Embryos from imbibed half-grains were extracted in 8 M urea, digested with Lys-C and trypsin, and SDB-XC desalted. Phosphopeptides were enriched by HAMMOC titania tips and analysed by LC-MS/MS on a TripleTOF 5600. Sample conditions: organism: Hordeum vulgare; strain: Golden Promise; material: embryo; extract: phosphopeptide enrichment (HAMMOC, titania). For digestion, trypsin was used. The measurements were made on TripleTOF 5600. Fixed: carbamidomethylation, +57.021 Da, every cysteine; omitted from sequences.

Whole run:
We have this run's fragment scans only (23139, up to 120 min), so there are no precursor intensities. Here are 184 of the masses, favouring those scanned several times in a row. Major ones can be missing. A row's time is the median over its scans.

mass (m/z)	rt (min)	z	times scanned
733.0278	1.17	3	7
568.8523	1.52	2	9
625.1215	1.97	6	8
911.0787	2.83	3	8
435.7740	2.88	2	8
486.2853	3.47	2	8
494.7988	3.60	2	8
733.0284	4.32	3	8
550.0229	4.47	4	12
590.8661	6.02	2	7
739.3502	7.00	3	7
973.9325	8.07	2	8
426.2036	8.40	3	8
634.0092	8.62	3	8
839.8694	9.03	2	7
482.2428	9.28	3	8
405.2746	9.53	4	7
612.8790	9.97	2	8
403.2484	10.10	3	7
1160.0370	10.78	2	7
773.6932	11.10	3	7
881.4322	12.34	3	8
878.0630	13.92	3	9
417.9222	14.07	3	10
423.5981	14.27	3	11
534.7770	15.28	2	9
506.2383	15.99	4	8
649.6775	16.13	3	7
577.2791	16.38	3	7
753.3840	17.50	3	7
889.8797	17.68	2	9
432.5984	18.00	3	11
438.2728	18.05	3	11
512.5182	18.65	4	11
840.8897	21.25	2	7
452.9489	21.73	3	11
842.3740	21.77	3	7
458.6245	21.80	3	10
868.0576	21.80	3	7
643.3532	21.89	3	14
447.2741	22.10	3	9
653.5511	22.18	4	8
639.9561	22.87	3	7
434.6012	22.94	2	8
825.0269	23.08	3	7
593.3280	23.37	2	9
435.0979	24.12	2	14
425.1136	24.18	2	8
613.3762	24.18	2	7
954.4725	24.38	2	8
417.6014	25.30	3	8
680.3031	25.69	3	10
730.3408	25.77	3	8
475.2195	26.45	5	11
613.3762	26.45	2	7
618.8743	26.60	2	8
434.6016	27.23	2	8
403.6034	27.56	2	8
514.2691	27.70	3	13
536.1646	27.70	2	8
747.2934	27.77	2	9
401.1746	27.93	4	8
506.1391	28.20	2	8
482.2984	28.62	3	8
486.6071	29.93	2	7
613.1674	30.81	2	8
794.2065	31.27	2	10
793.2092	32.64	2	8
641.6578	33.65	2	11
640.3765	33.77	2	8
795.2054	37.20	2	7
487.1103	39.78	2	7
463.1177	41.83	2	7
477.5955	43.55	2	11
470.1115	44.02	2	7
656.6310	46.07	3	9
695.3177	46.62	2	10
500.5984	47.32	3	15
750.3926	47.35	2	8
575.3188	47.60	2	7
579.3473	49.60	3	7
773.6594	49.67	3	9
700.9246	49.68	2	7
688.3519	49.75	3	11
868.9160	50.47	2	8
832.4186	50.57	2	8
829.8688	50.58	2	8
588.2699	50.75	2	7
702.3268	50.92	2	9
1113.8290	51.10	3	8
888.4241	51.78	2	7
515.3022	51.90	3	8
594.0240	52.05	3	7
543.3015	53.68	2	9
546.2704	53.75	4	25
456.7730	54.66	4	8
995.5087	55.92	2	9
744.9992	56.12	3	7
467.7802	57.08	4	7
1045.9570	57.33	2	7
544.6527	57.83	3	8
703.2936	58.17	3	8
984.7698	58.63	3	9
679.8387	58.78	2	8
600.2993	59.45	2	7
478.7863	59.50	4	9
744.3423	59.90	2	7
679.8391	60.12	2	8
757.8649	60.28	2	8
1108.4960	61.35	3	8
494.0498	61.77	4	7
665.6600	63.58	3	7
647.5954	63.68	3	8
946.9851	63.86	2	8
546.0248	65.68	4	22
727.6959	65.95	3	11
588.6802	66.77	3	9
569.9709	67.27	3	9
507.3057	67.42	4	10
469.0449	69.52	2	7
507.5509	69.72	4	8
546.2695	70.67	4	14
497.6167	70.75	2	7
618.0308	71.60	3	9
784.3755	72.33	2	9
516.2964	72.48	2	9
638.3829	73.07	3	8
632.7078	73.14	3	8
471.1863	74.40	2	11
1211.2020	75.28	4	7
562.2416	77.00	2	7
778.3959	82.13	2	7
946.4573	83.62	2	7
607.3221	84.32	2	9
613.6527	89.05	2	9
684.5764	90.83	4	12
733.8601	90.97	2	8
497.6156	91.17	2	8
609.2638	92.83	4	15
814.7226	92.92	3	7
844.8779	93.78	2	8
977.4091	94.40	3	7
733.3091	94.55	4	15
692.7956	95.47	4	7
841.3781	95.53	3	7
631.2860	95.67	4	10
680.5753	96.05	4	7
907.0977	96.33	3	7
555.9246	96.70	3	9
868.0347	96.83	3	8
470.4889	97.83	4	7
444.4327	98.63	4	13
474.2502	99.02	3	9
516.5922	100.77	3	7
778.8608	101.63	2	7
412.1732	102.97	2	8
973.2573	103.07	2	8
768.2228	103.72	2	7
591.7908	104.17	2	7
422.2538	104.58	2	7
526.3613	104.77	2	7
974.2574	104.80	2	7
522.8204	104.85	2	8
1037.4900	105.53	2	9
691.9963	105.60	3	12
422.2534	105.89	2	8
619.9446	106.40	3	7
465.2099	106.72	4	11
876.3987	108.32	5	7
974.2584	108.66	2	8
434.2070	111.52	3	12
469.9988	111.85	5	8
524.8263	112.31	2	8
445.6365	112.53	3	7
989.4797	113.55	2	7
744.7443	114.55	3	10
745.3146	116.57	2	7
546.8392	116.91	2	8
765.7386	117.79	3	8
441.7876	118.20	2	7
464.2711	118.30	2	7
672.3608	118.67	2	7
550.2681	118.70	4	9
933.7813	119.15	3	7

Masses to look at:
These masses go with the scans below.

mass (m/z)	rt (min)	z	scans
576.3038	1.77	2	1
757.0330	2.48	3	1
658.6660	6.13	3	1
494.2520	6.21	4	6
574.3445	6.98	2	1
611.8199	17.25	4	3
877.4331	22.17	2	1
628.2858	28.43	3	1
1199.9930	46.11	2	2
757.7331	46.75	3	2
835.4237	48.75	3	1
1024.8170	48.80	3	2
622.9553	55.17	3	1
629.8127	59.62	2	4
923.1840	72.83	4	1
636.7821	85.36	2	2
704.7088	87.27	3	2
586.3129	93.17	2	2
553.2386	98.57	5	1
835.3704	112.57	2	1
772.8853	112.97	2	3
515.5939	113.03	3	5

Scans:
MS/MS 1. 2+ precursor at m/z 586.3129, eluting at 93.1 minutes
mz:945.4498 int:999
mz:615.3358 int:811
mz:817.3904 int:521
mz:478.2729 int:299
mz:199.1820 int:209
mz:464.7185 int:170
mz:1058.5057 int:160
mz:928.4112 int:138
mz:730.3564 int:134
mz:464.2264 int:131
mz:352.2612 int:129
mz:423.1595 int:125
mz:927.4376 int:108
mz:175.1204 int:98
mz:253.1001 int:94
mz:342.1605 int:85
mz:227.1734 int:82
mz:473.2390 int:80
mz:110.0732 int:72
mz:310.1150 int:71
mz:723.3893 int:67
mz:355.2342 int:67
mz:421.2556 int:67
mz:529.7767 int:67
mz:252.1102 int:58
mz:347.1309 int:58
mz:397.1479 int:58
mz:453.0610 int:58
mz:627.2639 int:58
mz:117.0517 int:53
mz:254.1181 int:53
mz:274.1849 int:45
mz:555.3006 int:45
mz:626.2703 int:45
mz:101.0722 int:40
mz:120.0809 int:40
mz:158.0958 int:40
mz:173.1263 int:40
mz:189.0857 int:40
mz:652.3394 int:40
First choice: IIQSDHGFVR - very strong, 99%
Labelled peaks: 101.0722 (immonium Q) | 110.0732 (immonium H) | 120.0809 (immonium F) | 175.1204 (y1) | 199.1820 (a2) | 227.1734 (b2) | 274.1849 (y2) | 310.1150 (int DHG) | 355.2342 (b3) | 397.1479 (int SDHG) | 421.2556 (y3) | 464.2264 (y8-H2O(2+)) | 464.7185 (y8-NH3(2+)) | 473.2390 (y8(2+)) | 478.2729 (y4) | 529.7767 (y9(2+)) | 615.3358 (y5) | 730.3564 (y6) | 817.3904 (y7) | 927.4376 (y8-H2O) | 928.4112 (y8-NH3) | 945.4498 (y8)

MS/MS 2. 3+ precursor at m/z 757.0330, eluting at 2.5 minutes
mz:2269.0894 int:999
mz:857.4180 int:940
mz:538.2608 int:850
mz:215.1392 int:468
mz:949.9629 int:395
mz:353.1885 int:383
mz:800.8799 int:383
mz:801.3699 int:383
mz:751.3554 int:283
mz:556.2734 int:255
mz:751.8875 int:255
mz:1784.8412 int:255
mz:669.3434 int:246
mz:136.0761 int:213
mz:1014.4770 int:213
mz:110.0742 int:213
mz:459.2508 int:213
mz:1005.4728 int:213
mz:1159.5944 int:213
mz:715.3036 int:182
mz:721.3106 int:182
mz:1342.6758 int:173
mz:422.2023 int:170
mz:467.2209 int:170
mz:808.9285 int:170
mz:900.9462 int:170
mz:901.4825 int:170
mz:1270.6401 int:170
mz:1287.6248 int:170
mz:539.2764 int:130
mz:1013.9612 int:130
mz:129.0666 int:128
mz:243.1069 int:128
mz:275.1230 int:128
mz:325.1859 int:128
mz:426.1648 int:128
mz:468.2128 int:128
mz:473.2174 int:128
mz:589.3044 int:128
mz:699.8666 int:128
First choice: ELQNALSQQSSSTRLS(+79.97)PQSK - weak, 60% / ELQNALSQQSS(+79.97)STRLSPQSK - very weak, 10% / ELQNALSQQSSS(+79.97)TRLSPQSK - very weak, 5% / ELQNALSQQS(+79.97)SSTRLSPQSK - very weak, 5%
Labelled peaks (first sequence): 215.1392 (a2) | 243.1069 (int QN) | 353.1885 (b3-H2O) | 459.2508 (y4) | 467.2209 (b4-H2O) | 468.2128 (b4-NH3) | 538.2608 (b5-H2O) | 556.2734 (b5) | 669.3434 (b6) | 751.3554 (parent-NH3(3+)) | 751.8875 (y14-H3PO4(2+)) | 800.8799 (y14(2+)) | 857.4180 (y15(2+)) | 900.9462 (y17-H3PO4(2+)) | 949.9629 (y17(2+)) | 1005.4728 (y18-NH3(2+)) | 1013.9612 (y18(2+)) | 1159.5944 (y11-H3PO4) | 1784.8412 (y16) | 2269.0894 (parent)

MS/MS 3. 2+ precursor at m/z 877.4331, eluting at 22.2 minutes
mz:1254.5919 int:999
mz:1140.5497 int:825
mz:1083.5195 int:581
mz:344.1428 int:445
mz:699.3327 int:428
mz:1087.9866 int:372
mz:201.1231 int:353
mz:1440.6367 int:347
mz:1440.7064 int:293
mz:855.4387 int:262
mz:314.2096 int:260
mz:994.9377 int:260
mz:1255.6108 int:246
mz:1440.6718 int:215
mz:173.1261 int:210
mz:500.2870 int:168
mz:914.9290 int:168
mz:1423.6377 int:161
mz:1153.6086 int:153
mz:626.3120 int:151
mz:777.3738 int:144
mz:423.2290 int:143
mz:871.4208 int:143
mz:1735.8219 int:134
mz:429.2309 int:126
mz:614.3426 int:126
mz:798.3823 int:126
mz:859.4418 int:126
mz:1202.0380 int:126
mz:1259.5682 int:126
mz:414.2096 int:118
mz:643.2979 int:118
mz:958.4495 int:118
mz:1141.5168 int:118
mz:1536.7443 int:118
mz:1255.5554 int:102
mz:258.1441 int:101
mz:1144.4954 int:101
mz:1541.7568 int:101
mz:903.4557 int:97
First choice: TVIWNGPMGVFEFEK - very strong, 99%
Labelled peaks: 173.1261 (a2) | 201.1231 (b2) | 258.1441 (y2-H2O) | 314.2096 (b3) | 423.2290 (y3) | 500.2870 (b4) | 614.3426 (b5) | 699.3327 (y5) | 777.3738 (y13(2+)) | 855.4387 (y7) | 1083.5195 (y9) | 1140.5497 (y10) | 1254.5919 (y11) | 1423.6377 (y12-NH3) | 1440.6718 (y12) | 1536.7443 (y13-NH3)

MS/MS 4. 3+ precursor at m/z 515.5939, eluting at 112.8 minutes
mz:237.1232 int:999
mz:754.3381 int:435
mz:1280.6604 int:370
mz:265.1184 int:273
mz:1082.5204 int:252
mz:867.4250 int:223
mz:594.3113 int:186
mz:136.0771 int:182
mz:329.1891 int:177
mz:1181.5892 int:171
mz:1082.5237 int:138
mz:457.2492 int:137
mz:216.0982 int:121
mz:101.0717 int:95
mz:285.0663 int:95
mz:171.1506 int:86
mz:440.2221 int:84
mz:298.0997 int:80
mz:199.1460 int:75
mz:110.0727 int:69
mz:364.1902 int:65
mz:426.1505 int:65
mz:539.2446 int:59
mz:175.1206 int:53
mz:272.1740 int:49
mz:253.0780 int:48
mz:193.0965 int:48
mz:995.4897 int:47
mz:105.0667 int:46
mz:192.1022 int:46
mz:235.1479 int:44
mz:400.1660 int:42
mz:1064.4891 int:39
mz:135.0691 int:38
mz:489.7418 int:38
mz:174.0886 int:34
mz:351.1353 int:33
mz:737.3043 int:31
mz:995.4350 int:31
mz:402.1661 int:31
First choice: TYVVSQICHQGPR - very strong, 99%
Labelled peaks: 101.0717 (immonium Q) | 110.0727 (immonium H) | 136.0771 (immonium Y) | 171.1506 (int VV-CO) | 175.1206 (y1) | 199.1460 (int VV) | 216.0982 (int SQ) | 237.1232 (a2) | 265.1184 (b2) | 272.1740 (y2) | 298.0997 (int CH) | 329.1891 (y3) | 364.1902 (b3) | 440.2221 (y4-NH3) | 457.2492 (y4) | 489.7418 (y8-NH3(2+)) | 539.2446 (int QICH) | 594.3113 (y5) | 737.3043 (y6-NH3) | 754.3381 (y6) | 867.4250 (y7) | 995.4897 (y8) | 1064.4891 (y9-H2O) | 1082.5204 (y9) | 1181.5892 (y10) | 1280.6604 (y11)

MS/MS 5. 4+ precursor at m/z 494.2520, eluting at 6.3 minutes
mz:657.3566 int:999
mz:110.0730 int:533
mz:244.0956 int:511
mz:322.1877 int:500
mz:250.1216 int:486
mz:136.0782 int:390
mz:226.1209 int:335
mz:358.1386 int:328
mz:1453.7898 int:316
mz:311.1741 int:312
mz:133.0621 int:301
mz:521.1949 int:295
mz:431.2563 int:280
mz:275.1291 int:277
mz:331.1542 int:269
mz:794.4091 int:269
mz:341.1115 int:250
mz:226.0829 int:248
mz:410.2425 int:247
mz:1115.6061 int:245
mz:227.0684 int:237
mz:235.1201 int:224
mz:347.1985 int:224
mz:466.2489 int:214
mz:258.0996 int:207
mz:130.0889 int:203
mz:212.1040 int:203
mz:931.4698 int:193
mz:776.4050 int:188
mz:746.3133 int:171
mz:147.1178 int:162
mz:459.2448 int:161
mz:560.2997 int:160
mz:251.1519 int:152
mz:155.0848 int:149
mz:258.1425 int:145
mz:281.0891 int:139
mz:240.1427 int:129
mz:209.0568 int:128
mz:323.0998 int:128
First choice: DQNYPGAIAIHHPNVAEK - very strong, 99%
Labelled peaks: 110.0730 (immonium H) | 136.0782 (immonium Y) | 212.1040 (int PN) | 226.0829 (b2-H2O) | 226.1209 (int PGA) | 227.0684 (b2-NH3) | 235.1201 (int HP) | 244.0956 (b2) | 251.1519 (int IH) | 258.1425 (y2-H2O) | 311.1741 (int PNV) | 322.1877 (int AIH) | 341.1115 (b3-NH3) | 347.1985 (y3) | 358.1386 (b3) | 410.2425 (int PGAIA) | 459.2448 (int AIHH) | 466.2489 (y8(2+)) | 521.1949 (b4) | 560.2997 (y5) | 657.3566 (y6) | 746.3133 (b7) | 776.4050 (y7-H2O) | 794.4091 (y7) | 931.4698 (y8) | 1115.6061 (y10) | 1453.7898 (y14)

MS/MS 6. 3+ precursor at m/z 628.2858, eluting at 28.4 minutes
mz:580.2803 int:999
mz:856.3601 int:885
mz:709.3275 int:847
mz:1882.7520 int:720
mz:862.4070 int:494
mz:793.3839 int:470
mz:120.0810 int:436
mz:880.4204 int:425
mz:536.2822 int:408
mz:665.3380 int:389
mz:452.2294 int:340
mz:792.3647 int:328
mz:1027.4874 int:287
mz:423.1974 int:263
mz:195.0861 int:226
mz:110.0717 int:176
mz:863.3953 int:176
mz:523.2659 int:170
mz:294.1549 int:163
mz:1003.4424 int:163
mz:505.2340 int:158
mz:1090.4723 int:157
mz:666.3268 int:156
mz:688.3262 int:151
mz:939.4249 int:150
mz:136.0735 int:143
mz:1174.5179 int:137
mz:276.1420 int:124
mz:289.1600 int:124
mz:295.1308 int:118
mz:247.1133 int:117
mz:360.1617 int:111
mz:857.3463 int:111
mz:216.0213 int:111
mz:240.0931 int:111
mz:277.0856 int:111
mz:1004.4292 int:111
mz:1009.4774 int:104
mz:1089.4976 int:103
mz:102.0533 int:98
First choice: HGVELEQSFM(+15.99)EGAYNR - very strong, 99%
Labelled peaks: 110.0717 (immonium H) | 120.0810 (immonium F) | 136.0735 (immonium Y) | 195.0861 (b2) | 276.1420 (b3-H2O) | 277.0856 (int M(+15.99)E) | 289.1600 (y2) | 294.1549 (b3) | 423.1974 (b4) | 452.2294 (y3) | 505.2340 (b9-H2O(2+)) | 523.2659 (y4) | 536.2822 (b5) | 580.2803 (y5) | 665.3380 (b6) | 709.3275 (y6) | 792.3647 (y7-CH4SO) | 793.3839 (b7) | 856.3601 (y7) | 862.4070 (b8-H2O) | 863.3953 (b8-NH3) | 880.4204 (b8) | 1003.4424 (y8) | 1009.4774 (b9-H2O) | 1027.4874 (b9) | 1090.4723 (y9) | 1174.5179 (b10)

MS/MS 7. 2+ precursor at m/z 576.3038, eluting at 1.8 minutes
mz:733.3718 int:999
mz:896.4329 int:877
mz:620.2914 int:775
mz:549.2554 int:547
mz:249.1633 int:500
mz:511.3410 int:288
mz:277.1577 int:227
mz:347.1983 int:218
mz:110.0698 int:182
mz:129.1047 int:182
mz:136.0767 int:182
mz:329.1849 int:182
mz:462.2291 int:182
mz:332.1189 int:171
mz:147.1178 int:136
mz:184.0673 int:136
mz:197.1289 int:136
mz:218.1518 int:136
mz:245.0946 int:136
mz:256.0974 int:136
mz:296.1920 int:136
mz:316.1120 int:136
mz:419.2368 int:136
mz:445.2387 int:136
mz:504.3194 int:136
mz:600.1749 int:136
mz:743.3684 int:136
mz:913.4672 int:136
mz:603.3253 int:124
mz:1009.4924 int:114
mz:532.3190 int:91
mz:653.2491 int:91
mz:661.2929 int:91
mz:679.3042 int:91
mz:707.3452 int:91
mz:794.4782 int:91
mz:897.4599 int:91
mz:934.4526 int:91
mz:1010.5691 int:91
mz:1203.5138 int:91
First choice: AALYLASDEAK - strong, 90%
Labelled peaks: 129.1047 (y1-H2O) | 136.0767 (immonium Y) | 218.1518 (y2) | 249.1633 (int LY-CO) | 277.1577 (int LY) | 329.1849 (y3-H2O) | 347.1983 (y3) | 419.2368 (b4) | 462.2291 (y4) | 504.3194 (a5) | 532.3190 (b5) | 549.2554 (y5) | 620.2914 (y6) | 733.3718 (y7) | 896.4329 (y8) | 934.4526 (b9)

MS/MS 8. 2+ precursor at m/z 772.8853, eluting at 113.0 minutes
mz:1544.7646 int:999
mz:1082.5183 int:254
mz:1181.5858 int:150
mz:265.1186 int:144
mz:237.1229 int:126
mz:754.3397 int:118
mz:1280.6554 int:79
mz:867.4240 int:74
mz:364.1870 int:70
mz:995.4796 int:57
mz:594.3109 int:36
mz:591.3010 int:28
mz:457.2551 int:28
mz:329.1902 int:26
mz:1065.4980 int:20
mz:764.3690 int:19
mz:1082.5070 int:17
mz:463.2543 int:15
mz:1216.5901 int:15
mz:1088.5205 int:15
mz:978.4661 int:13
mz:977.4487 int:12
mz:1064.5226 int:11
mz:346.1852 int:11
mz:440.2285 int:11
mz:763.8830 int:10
The same neutral mass as scan 4, at another charge and at about the same time. Shared peaks include scan 4's y4, y5, y6, y7, y8, y9, y10 and y11.
First choice: TYVVSQICHQGPR - very strong, 99%
Labelled peaks: 237.1229 (a2) | 265.1186 (b2) | 329.1902 (y3) | 364.1870 (b3) | 440.2285 (y4-NH3) | 457.2551 (y4) | 463.2543 (b4) | 591.3010 (y10(2+)) | 594.3109 (y5) | 754.3397 (y6) | 763.8830 (parent-H2O(2+)) | 764.3690 (parent-NH3(2+)) | 867.4240 (y7) | 978.4661 (y8-NH3) | 995.4796 (y8) | 1064.5226 (y9-H2O) | 1065.4980 (y9-NH3) | 1082.5183 (y9) | 1088.5205 (b9) | 1181.5858 (y10) | 1216.5901 (b10) | 1280.6554 (y11) | 1544.7646 (parent)

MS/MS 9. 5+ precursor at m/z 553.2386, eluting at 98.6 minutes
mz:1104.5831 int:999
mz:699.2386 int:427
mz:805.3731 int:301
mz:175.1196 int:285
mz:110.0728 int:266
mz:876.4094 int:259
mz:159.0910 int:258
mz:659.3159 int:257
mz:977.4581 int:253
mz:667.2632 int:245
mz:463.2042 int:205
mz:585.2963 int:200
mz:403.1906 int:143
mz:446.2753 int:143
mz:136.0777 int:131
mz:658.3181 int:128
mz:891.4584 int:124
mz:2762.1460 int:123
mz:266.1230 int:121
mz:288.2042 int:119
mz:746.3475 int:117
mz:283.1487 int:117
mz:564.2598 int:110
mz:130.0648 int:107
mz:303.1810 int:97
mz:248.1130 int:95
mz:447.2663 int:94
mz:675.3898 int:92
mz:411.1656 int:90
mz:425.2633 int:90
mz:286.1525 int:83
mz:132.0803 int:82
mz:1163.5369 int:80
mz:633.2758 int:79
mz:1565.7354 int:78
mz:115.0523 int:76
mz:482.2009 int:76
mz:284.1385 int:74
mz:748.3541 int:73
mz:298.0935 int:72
First choice: S(+79.97)T(+79.97)DAVDPQPRLMWTQAGETSQQR - very weak, 20% / S(+79.97)TDAVDPQPRLMWT(+79.97)QAGETSQQR - very weak, 20% / ST(+79.97)DAVDPQPRLMWT(+79.97)QAGETSQQR - very weak, 15%
Labelled peaks (first sequence): 159.0910 (immonium W) | 175.1196 (y1) | 286.1525 (y2-NH3) | 403.1906 (y7(2+)) | 748.3541 (y6) | 805.3731 (y7) | 876.4094 (y8) | 2762.1460 (parent)

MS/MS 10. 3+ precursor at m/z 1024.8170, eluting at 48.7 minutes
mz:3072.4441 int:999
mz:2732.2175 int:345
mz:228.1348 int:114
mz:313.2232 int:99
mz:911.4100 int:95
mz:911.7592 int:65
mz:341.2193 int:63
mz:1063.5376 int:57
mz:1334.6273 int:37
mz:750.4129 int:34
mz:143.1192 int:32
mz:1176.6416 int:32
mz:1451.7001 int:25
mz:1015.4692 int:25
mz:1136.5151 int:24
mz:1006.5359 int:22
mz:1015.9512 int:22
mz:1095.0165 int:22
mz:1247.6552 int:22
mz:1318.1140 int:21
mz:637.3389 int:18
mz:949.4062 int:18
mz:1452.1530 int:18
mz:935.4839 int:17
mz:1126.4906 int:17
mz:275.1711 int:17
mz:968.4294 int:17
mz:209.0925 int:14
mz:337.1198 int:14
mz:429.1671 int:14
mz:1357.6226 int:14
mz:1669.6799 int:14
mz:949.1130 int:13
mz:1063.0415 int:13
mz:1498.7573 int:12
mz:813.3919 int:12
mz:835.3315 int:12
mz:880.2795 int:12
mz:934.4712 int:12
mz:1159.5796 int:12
First choice: AVGLPTDDDM(+15.99)GNSEVGHNALGAGQIYAQGAK - strong, 90%
Labelled peaks: 143.1192 (a2) | 228.1348 (b3) | 275.1711 (y3) | 313.2232 (a4) | 341.2193 (b4) | 637.3389 (y6) | 750.4129 (y7) | 935.4839 (y9) | 1006.5359 (y10) | 1063.5376 (y11) | 1095.0165 (y22(2+)) | 1176.6416 (y12) | 1247.6552 (y13) | 1318.1140 (y26(2+)) | 1357.6226 (y27-H2O(2+)) | 1498.7573 (y15) | 2732.2175 (y27) | 3072.4441 (parent)

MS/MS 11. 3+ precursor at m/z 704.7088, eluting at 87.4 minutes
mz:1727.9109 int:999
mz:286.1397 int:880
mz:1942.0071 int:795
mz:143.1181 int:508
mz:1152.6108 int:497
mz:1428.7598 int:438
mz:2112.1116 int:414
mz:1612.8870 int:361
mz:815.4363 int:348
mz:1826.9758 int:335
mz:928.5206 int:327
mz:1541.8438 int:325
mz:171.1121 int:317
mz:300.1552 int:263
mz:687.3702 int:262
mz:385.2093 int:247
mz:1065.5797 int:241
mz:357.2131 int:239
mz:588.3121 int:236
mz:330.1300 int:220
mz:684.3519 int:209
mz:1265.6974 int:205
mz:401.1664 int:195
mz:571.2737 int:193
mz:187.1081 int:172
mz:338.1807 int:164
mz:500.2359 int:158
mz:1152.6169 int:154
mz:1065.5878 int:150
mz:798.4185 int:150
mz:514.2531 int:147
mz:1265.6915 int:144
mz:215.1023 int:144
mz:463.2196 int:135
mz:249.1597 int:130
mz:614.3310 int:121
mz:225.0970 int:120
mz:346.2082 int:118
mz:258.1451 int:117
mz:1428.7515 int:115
First choice: GLDVDALYISHIQVNQAQK - very strong, 99%
Labelled peaks: 143.1181 (a2) | 171.1121 (b2) | 187.1081 (int DV-CO) | 215.1023 (int DV) | 225.0970 (int SH) | 258.1451 (a3) | 286.1397 (b3) | 300.1552 (int DAL) | 330.1300 (int DVD) | 338.1807 (int ISH) | 346.2082 (y3) | 357.2131 (a4) | 385.2093 (b4) | 401.1664 (int DVDA) | 463.2196 (int DALY) | 500.2359 (b5) | 571.2737 (b6) | 588.3121 (y5) | 684.3519 (b7) | 815.4363 (y7) | 928.5206 (y8) | 1065.5797 (y9) | 1152.6108 (y10) | 1265.6974 (y11) | 1428.7598 (y12) | 1541.8438 (y13) | 1612.8870 (y14) | 1727.9109 (y15) | 1826.9758 (y16) | 1942.0071 (y17) | 2112.1116 (parent)

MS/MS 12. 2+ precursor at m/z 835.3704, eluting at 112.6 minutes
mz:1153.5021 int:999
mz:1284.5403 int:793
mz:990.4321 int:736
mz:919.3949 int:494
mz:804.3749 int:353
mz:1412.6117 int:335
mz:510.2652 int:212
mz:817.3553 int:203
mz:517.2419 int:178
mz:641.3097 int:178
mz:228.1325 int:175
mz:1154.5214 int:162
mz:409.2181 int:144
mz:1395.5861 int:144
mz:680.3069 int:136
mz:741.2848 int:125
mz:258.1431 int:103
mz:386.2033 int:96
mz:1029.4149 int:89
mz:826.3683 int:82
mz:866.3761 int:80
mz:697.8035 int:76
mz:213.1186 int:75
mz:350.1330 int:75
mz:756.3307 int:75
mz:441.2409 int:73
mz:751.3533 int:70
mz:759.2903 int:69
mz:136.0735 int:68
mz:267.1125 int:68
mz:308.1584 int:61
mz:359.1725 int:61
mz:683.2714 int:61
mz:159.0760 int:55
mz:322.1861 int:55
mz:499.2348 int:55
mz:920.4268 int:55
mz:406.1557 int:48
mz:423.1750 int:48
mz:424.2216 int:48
First choice: SAVQMYADYMTSFR - very strong, 99%
Labelled peaks: 136.0735 (immonium Y) | 159.0760 (b2) | 228.1325 (int VQ) | 258.1431 (b3) | 322.1861 (y2) | 350.1330 (int YAD) | 359.1725 (int VQM) | 386.2033 (b4) | 409.2181 (y3) | 499.2348 (b5-H2O) | 510.2652 (y4) | 517.2419 (b5) | 641.3097 (y5) | 680.3069 (b6) | 697.8035 (y11-H2O(2+)) | 751.3533 (b7) | 756.3307 (y12(2+)) | 804.3749 (y6) | 826.3683 (parent-H2O(2+)) | 866.3761 (b8) | 919.3949 (y7) | 990.4321 (y8) | 1029.4149 (b9) | 1153.5021 (y9) | 1284.5403 (y10) | 1395.5861 (y11-NH3) | 1412.6117 (y11)

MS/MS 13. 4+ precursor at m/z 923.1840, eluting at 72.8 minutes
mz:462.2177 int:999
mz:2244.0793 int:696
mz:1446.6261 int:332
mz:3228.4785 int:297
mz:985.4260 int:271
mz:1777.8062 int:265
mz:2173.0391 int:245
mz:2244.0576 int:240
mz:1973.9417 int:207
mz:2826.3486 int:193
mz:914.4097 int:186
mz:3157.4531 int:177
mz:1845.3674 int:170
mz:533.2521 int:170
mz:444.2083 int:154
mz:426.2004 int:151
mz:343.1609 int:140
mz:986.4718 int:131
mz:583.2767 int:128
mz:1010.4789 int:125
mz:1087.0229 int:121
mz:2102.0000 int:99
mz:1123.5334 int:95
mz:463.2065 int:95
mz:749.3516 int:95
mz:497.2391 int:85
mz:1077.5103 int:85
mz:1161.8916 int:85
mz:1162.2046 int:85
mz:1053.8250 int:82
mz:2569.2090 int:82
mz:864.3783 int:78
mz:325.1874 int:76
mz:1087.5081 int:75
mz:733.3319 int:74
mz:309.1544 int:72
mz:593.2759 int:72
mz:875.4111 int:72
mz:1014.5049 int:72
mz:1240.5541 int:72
First choice: KLSGDDVGELHYHYYPVQAAPVEQEMAEAPSAST - strong, 90%
Labelled peaks: 325.1874 (int PVQ) | 343.1609 (int PSAS) | 444.2083 (y5-H2O) | 462.2177 (y5) | 533.2521 (y6) | 593.2759 (b15(3+)) | 733.3319 (y8) | 864.3783 (y9) | 986.4718 (b26(3+)) | 1014.5049 (b10) | 1087.0229 (b19(2+)) | 1161.8916 (b32(3+)) | 1446.6261 (y14) | 1777.8062 (b15) | 1973.9417 (b17) | 2102.0000 (b18) | 2173.0391 (b19) | 2244.0793 (b20) | 2569.2090 (b23) | 2826.3486 (b25) | 3157.4531 (b28) | 3228.4785 (b29)

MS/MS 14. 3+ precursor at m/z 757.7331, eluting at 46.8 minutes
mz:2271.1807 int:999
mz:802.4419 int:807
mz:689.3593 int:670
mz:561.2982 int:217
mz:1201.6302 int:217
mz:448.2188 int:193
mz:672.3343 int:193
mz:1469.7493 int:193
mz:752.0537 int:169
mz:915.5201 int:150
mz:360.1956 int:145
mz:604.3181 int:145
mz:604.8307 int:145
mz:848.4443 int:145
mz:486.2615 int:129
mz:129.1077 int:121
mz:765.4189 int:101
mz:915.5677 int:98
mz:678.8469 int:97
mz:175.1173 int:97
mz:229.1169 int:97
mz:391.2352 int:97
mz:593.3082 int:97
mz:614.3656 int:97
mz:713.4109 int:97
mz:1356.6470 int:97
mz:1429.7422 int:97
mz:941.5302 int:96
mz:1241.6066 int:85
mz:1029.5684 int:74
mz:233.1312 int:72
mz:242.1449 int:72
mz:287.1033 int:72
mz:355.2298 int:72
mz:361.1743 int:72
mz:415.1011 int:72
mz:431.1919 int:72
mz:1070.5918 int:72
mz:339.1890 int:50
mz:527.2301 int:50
First choice: KEEVKVEVEDGNILQISGER - very strong, 99%
Labelled peaks: 175.1173 (y1) | 229.1169 (int EV) | 431.1919 (y4-NH3) | 448.2188 (y4) | 486.2615 (b4) | 561.2982 (y5) | 593.3082 (b10(2+)) | 672.3343 (y6-NH3) | 678.8469 (b12(2+)) | 689.3593 (y6) | 713.4109 (b6) | 752.0537 (parent-NH3(3+)) | 802.4419 (y7) | 915.5201 (y8) | 941.5302 (b8) | 1029.5684 (y9) | 1070.5918 (b9) | 1201.6302 (y11) | 1356.6470 (b12) | 1429.7422 (y13) | 1469.7493 (b13) | 2271.1807 (parent)

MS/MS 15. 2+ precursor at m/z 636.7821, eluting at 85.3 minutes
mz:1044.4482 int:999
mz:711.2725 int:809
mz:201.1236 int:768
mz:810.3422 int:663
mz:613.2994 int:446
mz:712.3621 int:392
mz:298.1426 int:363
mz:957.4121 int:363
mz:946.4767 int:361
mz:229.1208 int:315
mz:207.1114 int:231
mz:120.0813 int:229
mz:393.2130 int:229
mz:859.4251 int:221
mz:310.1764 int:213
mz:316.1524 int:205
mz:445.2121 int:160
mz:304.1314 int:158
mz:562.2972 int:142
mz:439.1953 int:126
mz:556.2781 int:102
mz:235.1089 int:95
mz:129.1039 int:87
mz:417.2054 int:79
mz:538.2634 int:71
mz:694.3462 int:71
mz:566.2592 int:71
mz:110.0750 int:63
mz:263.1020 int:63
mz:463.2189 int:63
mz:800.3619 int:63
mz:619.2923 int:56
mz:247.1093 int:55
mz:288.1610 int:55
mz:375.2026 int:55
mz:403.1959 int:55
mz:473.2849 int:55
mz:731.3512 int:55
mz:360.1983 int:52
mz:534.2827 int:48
First choice: DLSFVGYT(+79.97)YK - very strong, 99%
Labelled peaks: 120.0813 (immonium F) | 129.1039 (y1-H2O) | 201.1236 (a2) | 207.1114 (int SF-CO) | 229.1208 (b2) | 235.1089 (int SF) | 288.1610 (a3) | 298.1426 (b3-H2O) | 310.1764 (y2) | 316.1524 (b3) | 393.2130 (y3-H3PO4) | 445.2121 (b4-H2O) | 463.2189 (b4) | 556.2781 (y4-H3PO4) | 562.2972 (b5) | 613.2994 (y5-H3PO4) | 711.2725 (y5) | 712.3621 (y6-H3PO4) | 810.3422 (y6) | 859.4251 (y7-H3PO4) | 946.4767 (y8-H3PO4) | 957.4121 (y7) | 1044.4482 (y8)

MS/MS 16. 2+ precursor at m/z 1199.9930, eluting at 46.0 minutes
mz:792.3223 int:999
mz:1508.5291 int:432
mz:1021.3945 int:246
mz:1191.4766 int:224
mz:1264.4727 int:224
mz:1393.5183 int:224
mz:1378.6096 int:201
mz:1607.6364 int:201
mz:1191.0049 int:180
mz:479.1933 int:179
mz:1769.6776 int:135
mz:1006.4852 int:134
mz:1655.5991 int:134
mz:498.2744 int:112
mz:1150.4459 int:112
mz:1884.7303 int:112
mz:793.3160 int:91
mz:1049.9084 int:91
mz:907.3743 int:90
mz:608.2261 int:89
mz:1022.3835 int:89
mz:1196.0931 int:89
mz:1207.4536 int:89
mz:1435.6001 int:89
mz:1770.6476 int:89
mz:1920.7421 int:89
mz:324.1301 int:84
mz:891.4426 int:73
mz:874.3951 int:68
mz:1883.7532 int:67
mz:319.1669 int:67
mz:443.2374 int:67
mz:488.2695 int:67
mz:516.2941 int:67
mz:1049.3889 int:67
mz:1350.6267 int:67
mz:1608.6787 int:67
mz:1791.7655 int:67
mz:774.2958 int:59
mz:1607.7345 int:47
First choice: AVMTLNNFDEGGEGGDPSECDGK - very strong, 99%
Labelled peaks: 319.1669 (y3) | 479.1933 (y4) | 498.2744 (b5-H2O) | 516.2941 (b5) | 608.2261 (y5) | 774.2958 (y7-H2O) | 792.3223 (y7) | 891.4426 (b8) | 1006.4852 (b9) | 1021.3945 (y10) | 1150.4459 (y11) | 1191.0049 (parent-H2O(2+)) | 1191.4766 (parent-NH3(2+)) | 1207.4536 (y12) | 1264.4727 (y13) | 1378.6096 (b13) | 1393.5183 (y14) | 1435.6001 (b14) | 1508.5291 (y15) | 1607.6364 (b16) | 1655.5991 (y16) | 1769.6776 (y17) | 1791.7655 (b18)

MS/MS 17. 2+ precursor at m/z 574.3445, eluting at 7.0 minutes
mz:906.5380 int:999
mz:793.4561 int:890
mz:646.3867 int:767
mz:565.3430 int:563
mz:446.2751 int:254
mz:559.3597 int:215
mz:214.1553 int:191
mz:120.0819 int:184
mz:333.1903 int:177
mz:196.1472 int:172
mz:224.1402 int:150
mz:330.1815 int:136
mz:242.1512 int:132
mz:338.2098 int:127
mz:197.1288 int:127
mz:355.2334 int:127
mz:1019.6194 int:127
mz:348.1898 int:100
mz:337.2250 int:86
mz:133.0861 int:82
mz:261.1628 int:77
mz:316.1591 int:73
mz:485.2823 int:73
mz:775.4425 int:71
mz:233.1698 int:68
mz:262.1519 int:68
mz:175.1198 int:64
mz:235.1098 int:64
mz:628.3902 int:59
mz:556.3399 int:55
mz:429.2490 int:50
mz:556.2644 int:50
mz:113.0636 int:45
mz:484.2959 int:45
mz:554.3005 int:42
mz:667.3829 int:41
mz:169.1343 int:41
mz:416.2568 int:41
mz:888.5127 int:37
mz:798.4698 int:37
First choice: QLLFSLLASR - very strong, 99%
Labelled peaks: 120.0819 (immonium F) | 175.1198 (y1) | 214.1553 (a2) | 224.1402 (b2-H2O) | 235.1098 (int FS) | 242.1512 (b2) | 261.1628 (int LF) | 262.1519 (y2) | 316.1591 (y3-NH3) | 333.1903 (y3) | 337.2250 (b3-H2O) | 338.2098 (b3-NH3) | 355.2334 (b3) | 429.2490 (y4-NH3) | 446.2751 (y4) | 484.2959 (b4-H2O) | 485.2823 (b4-NH3) | 559.3597 (y5) | 565.3430 (parent-H2O(2+)) | 628.3902 (y6-H2O) | 646.3867 (y6) | 775.4425 (y7-H2O) | 793.4561 (y7) | 798.4698 (b7-NH3) | 906.5380 (y8) | 1019.6194 (y9)

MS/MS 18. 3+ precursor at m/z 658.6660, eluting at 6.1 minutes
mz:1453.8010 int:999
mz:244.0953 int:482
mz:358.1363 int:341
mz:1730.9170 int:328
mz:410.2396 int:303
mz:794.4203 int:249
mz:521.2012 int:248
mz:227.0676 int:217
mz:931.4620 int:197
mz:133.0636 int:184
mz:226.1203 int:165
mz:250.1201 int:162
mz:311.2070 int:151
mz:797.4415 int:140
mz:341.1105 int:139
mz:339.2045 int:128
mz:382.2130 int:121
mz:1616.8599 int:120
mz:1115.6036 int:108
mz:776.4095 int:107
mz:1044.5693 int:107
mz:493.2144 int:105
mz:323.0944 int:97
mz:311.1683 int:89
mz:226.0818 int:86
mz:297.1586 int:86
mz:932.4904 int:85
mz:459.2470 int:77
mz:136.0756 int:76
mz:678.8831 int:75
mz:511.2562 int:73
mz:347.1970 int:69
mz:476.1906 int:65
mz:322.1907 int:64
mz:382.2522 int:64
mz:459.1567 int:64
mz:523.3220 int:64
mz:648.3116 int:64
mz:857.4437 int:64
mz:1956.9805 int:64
Same neutral mass as scan 5, in a different charge state and at about the same time. Recurring here: that scan's b2, b3, b4, y3, y7, y8, y10 and y14.
First choice: DQNYPGAIAIHHPNVAEK - very strong, 99%
Labelled peaks: 136.0756 (immonium Y) | 226.0818 (b2-H2O) | 226.1203 (int PGA) | 227.0676 (b2-NH3) | 244.0953 (b2) | 322.1907 (int AIH) | 339.2045 (int PGAI) | 341.1105 (b3-NH3) | 347.1970 (y3) | 358.1363 (b3) | 382.2130 (int PNVA) | 410.2396 (int PGAIA) | 459.2470 (int AIHH) | 511.2562 (int PNVAE) | 521.2012 (b4) | 678.8831 (y13(2+)) | 776.4095 (y7-H2O) | 794.4203 (y7) | 857.4437 (y16-NH3(2+)) | 931.4620 (y8) | 1044.5693 (y9) | 1115.6036 (y10) | 1453.8010 (y14) | 1616.8599 (y15) | 1730.9170 (y16)

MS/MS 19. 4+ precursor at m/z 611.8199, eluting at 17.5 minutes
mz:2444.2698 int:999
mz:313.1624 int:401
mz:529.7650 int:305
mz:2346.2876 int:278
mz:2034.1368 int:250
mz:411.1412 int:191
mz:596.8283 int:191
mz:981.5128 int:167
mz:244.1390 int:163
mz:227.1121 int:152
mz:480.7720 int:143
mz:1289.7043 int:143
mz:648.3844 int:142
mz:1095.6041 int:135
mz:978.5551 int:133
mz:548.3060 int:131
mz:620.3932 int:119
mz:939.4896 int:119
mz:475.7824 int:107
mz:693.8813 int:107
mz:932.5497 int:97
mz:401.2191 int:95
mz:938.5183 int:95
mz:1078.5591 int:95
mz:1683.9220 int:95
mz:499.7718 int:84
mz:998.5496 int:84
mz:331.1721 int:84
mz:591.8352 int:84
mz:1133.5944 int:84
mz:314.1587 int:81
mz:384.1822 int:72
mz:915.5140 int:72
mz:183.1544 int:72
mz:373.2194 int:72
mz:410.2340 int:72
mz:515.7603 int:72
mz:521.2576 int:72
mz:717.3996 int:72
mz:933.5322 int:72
First choice: SRS(+79.97)PPRPSLPPPPPIGSSRPER - strong, 85%
Labelled peaks: 227.1121 (b2-NH3) | 244.1390 (b2) | 313.1624 (b3-H3PO4) | 314.1587 (y5-NH3(2+)) | 331.1721 (int SSR) | 384.1822 (y3-NH3) | 401.2191 (y3) | 411.1412 (b3) | 480.7720 (b9-H3PO4(2+)) | 499.7718 (y9(2+)) | 521.2576 (b9-NH3(2+)) | 529.7650 (b9(2+)) | 548.3060 (y10(2+)) | 596.8283 (y11(2+)) | 648.3844 (int PPRPSL) | 693.8813 (y13(2+)) | 981.5128 (y9-NH3) | 998.5496 (y9) | 1078.5591 (y10-NH3) | 1095.6041 (y10) | 1289.7043 (y12) | 1683.9220 (y16) | 2034.1368 (y19) | 2444.2698 (parent)

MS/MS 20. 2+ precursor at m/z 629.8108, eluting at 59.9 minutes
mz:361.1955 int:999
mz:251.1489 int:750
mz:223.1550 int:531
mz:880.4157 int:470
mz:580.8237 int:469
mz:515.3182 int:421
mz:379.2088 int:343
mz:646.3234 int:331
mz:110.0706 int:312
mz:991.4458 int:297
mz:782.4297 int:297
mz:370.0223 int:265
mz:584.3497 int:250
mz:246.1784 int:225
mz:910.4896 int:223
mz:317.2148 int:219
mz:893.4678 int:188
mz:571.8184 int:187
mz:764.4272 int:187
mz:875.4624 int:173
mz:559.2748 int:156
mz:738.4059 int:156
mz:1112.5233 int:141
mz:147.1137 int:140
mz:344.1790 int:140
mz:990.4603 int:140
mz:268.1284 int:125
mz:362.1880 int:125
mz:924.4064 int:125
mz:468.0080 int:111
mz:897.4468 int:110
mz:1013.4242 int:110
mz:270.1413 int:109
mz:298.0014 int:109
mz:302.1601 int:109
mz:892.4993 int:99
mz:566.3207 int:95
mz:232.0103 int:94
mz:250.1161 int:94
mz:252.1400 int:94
First choice: HLQPTS(+79.97)PTAVK - strong, 95%
Labelled peaks: 110.0706 (immonium H) | 147.1137 (y1) | 223.1550 (a2) | 246.1784 (y2) | 251.1489 (b2) | 317.2148 (y3) | 361.1955 (b3-H2O) | 362.1880 (b3-NH3) | 379.2088 (b3) | 515.3182 (y5) | 580.8237 (parent-H3PO4(2+)) | 584.3497 (y6-H3PO4) | 646.3234 (b6-H3PO4) | 782.4297 (y8-H3PO4) | 880.4157 (y8) | 910.4896 (y9-H3PO4) | 924.4064 (b8-H2O) | 990.4603 (y9-H2O) | 991.4458 (y9-NH3) | 1112.5233 (b10)

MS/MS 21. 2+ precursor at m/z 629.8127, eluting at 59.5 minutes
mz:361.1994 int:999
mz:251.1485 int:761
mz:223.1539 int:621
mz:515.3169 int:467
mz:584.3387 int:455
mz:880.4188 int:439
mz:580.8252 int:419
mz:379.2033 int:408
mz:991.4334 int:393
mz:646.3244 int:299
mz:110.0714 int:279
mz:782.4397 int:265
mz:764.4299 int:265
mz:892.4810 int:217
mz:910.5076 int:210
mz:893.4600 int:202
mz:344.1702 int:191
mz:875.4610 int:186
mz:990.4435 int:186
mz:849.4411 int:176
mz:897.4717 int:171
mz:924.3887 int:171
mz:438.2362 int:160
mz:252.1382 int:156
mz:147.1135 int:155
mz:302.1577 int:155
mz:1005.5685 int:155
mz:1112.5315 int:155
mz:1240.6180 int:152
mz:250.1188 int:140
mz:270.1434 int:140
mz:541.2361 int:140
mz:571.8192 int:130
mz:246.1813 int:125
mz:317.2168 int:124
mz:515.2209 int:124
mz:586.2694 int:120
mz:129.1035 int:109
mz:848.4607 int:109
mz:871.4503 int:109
The same precursor as scan 20 and at about the same time. Shared peaks include scan 20's b2, b3, b10, y1, y2, y3, y5 and y8.
First choice: HLQPTS(+79.97)PTAVK - very strong, 98%
Labelled peaks: 110.0714 (immonium H) | 129.1035 (y1-H2O) | 147.1135 (y1) | 223.1539 (a2) | 246.1813 (y2) | 251.1485 (b2) | 270.1434 (int PTA) | 317.2168 (y3) | 361.1994 (b3-H2O) | 379.2033 (b3) | 515.3169 (y5) | 580.8252 (parent-H3PO4(2+)) | 584.3387 (y6-H3PO4) | 646.3244 (b6-H3PO4) | 782.4397 (y8-H3PO4) | 880.4188 (y8) | 910.5076 (y9-H3PO4) | 924.3887 (b8-H2O) | 991.4334 (y9-NH3) | 1112.5315 (b10)

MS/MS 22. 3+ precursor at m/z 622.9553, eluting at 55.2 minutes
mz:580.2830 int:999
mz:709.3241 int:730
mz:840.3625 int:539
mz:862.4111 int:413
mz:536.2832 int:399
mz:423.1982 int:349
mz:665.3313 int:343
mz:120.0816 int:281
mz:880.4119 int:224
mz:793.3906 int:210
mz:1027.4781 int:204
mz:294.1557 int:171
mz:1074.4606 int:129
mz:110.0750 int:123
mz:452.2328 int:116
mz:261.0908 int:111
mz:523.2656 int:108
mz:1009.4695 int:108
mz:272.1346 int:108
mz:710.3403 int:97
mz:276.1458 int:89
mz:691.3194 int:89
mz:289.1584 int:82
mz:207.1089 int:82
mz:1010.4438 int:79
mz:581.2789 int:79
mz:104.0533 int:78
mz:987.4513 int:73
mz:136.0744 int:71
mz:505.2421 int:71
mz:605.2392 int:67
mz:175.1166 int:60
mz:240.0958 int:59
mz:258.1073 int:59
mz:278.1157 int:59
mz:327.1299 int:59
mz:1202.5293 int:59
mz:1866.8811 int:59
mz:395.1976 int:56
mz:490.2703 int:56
Relative to scan 6, the neutral mass is about 15.99 Da lighter. Recurring here: that scan's b7, b8, b9, y2, y3, y4, y5 and y6. Moved by the same mass: scan 6's y7 to 840.3625, y8 to 987.4513, y9 to 1074.4606.
First choice: HGVELEQSFMEGAYNR - very strong, 99%
Labelled peaks: 104.0533 (immonium M) | 120.0816 (immonium F) | 136.0744 (immonium Y) | 175.1166 (y1) | 240.0958 (int EQ-H2O) | 258.1073 (int EQ) | 261.0908 (int ME) | 272.1346 (y2-NH3) | 276.1458 (b3-H2O) | 278.1157 (int YN) | 289.1584 (y2) | 294.1557 (b3) | 423.1982 (b4) | 452.2328 (y3) | 505.2421 (b9-H2O(2+)) | 523.2656 (y4) | 536.2832 (b5) | 580.2830 (y5) | 665.3313 (b6) | 691.3194 (y6-H2O) | 709.3241 (y6) | 793.3906 (b7) | 840.3625 (y7) | 862.4111 (b8-H2O) | 880.4119 (b8) | 987.4513 (y8) | 1009.4695 (b9-H2O) | 1010.4438 (b9-NH3) | 1027.4781 (b9) | 1074.4606 (y9) | 1202.5293 (y10)

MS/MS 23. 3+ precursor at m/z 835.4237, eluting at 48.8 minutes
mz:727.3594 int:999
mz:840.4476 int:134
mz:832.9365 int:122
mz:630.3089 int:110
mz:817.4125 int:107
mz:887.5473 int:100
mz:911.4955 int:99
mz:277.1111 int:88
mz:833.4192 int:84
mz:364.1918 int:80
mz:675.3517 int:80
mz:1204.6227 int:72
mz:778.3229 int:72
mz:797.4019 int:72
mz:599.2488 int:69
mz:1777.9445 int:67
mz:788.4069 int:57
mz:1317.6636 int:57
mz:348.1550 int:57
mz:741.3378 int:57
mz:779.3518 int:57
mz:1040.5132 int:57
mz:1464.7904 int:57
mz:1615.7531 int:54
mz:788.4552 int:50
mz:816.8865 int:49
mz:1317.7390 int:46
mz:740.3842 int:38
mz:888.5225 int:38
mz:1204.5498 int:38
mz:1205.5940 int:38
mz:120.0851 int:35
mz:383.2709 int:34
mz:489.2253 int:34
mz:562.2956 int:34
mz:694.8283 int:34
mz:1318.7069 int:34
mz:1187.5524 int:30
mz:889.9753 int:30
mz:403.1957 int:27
First choice: LIGVEYIVSDDIFEALPPEEQK - strong, 90%
Labelled peaks: 364.1918 (y6(2+)) | 383.2709 (b4) | 630.3089 (y5) | 727.3594 (y6) | 788.4552 (b7) | 840.4476 (y7) | 887.5473 (b8) | 911.4955 (y8) | 1040.5132 (y9) | 1204.6227 (b11) | 1464.7904 (b13) | 1777.9445 (b16)

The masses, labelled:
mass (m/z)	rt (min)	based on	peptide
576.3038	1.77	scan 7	AALYLASDEAK
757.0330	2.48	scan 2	ELQNALSQQSSSTRLS(+79.97)PQSK (uncertain)
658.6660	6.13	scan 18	DQNYPGAIAIHHPNVAEK
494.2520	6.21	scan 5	DQNYPGAIAIHHPNVAEK
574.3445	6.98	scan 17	QLLFSLLASR
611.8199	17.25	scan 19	SRS(+79.97)PPRPSLPPPPPIGSSRPER
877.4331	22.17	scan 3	TVIWNGPMGVFEFEK
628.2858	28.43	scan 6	HGVELEQSFM(+15.99)EGAYNR
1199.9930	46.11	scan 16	AVMTLNNFDEGGEGGDPSECDGK
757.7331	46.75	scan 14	KEEVKVEVEDGNILQISGER
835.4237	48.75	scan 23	LIGVEYIVSDDIFEALPPEEQK
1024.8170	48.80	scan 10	AVGLPTDDDM(+15.99)GNSEVGHNALGAGQIYAQGAK
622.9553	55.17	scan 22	HGVELEQSFMEGAYNR
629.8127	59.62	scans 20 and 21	HLQPTS(+79.97)PTAVK
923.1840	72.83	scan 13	KLSGDDVGELHYHYYPVQAAPVEQEMAEAPSAST
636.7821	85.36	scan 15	DLSFVGYT(+79.97)YK
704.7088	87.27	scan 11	GLDVDALYISHIQVNQAQK
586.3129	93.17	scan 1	IIQSDHGFVR
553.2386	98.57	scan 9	S(+79.97)T(+79.97)DAVDPQPRLMWTQAGETSQQR (only a guess)
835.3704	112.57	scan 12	SAVQMYADYMTSFR
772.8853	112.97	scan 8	TYVVSQICHQGPR
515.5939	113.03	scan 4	TYVVSQICHQGPR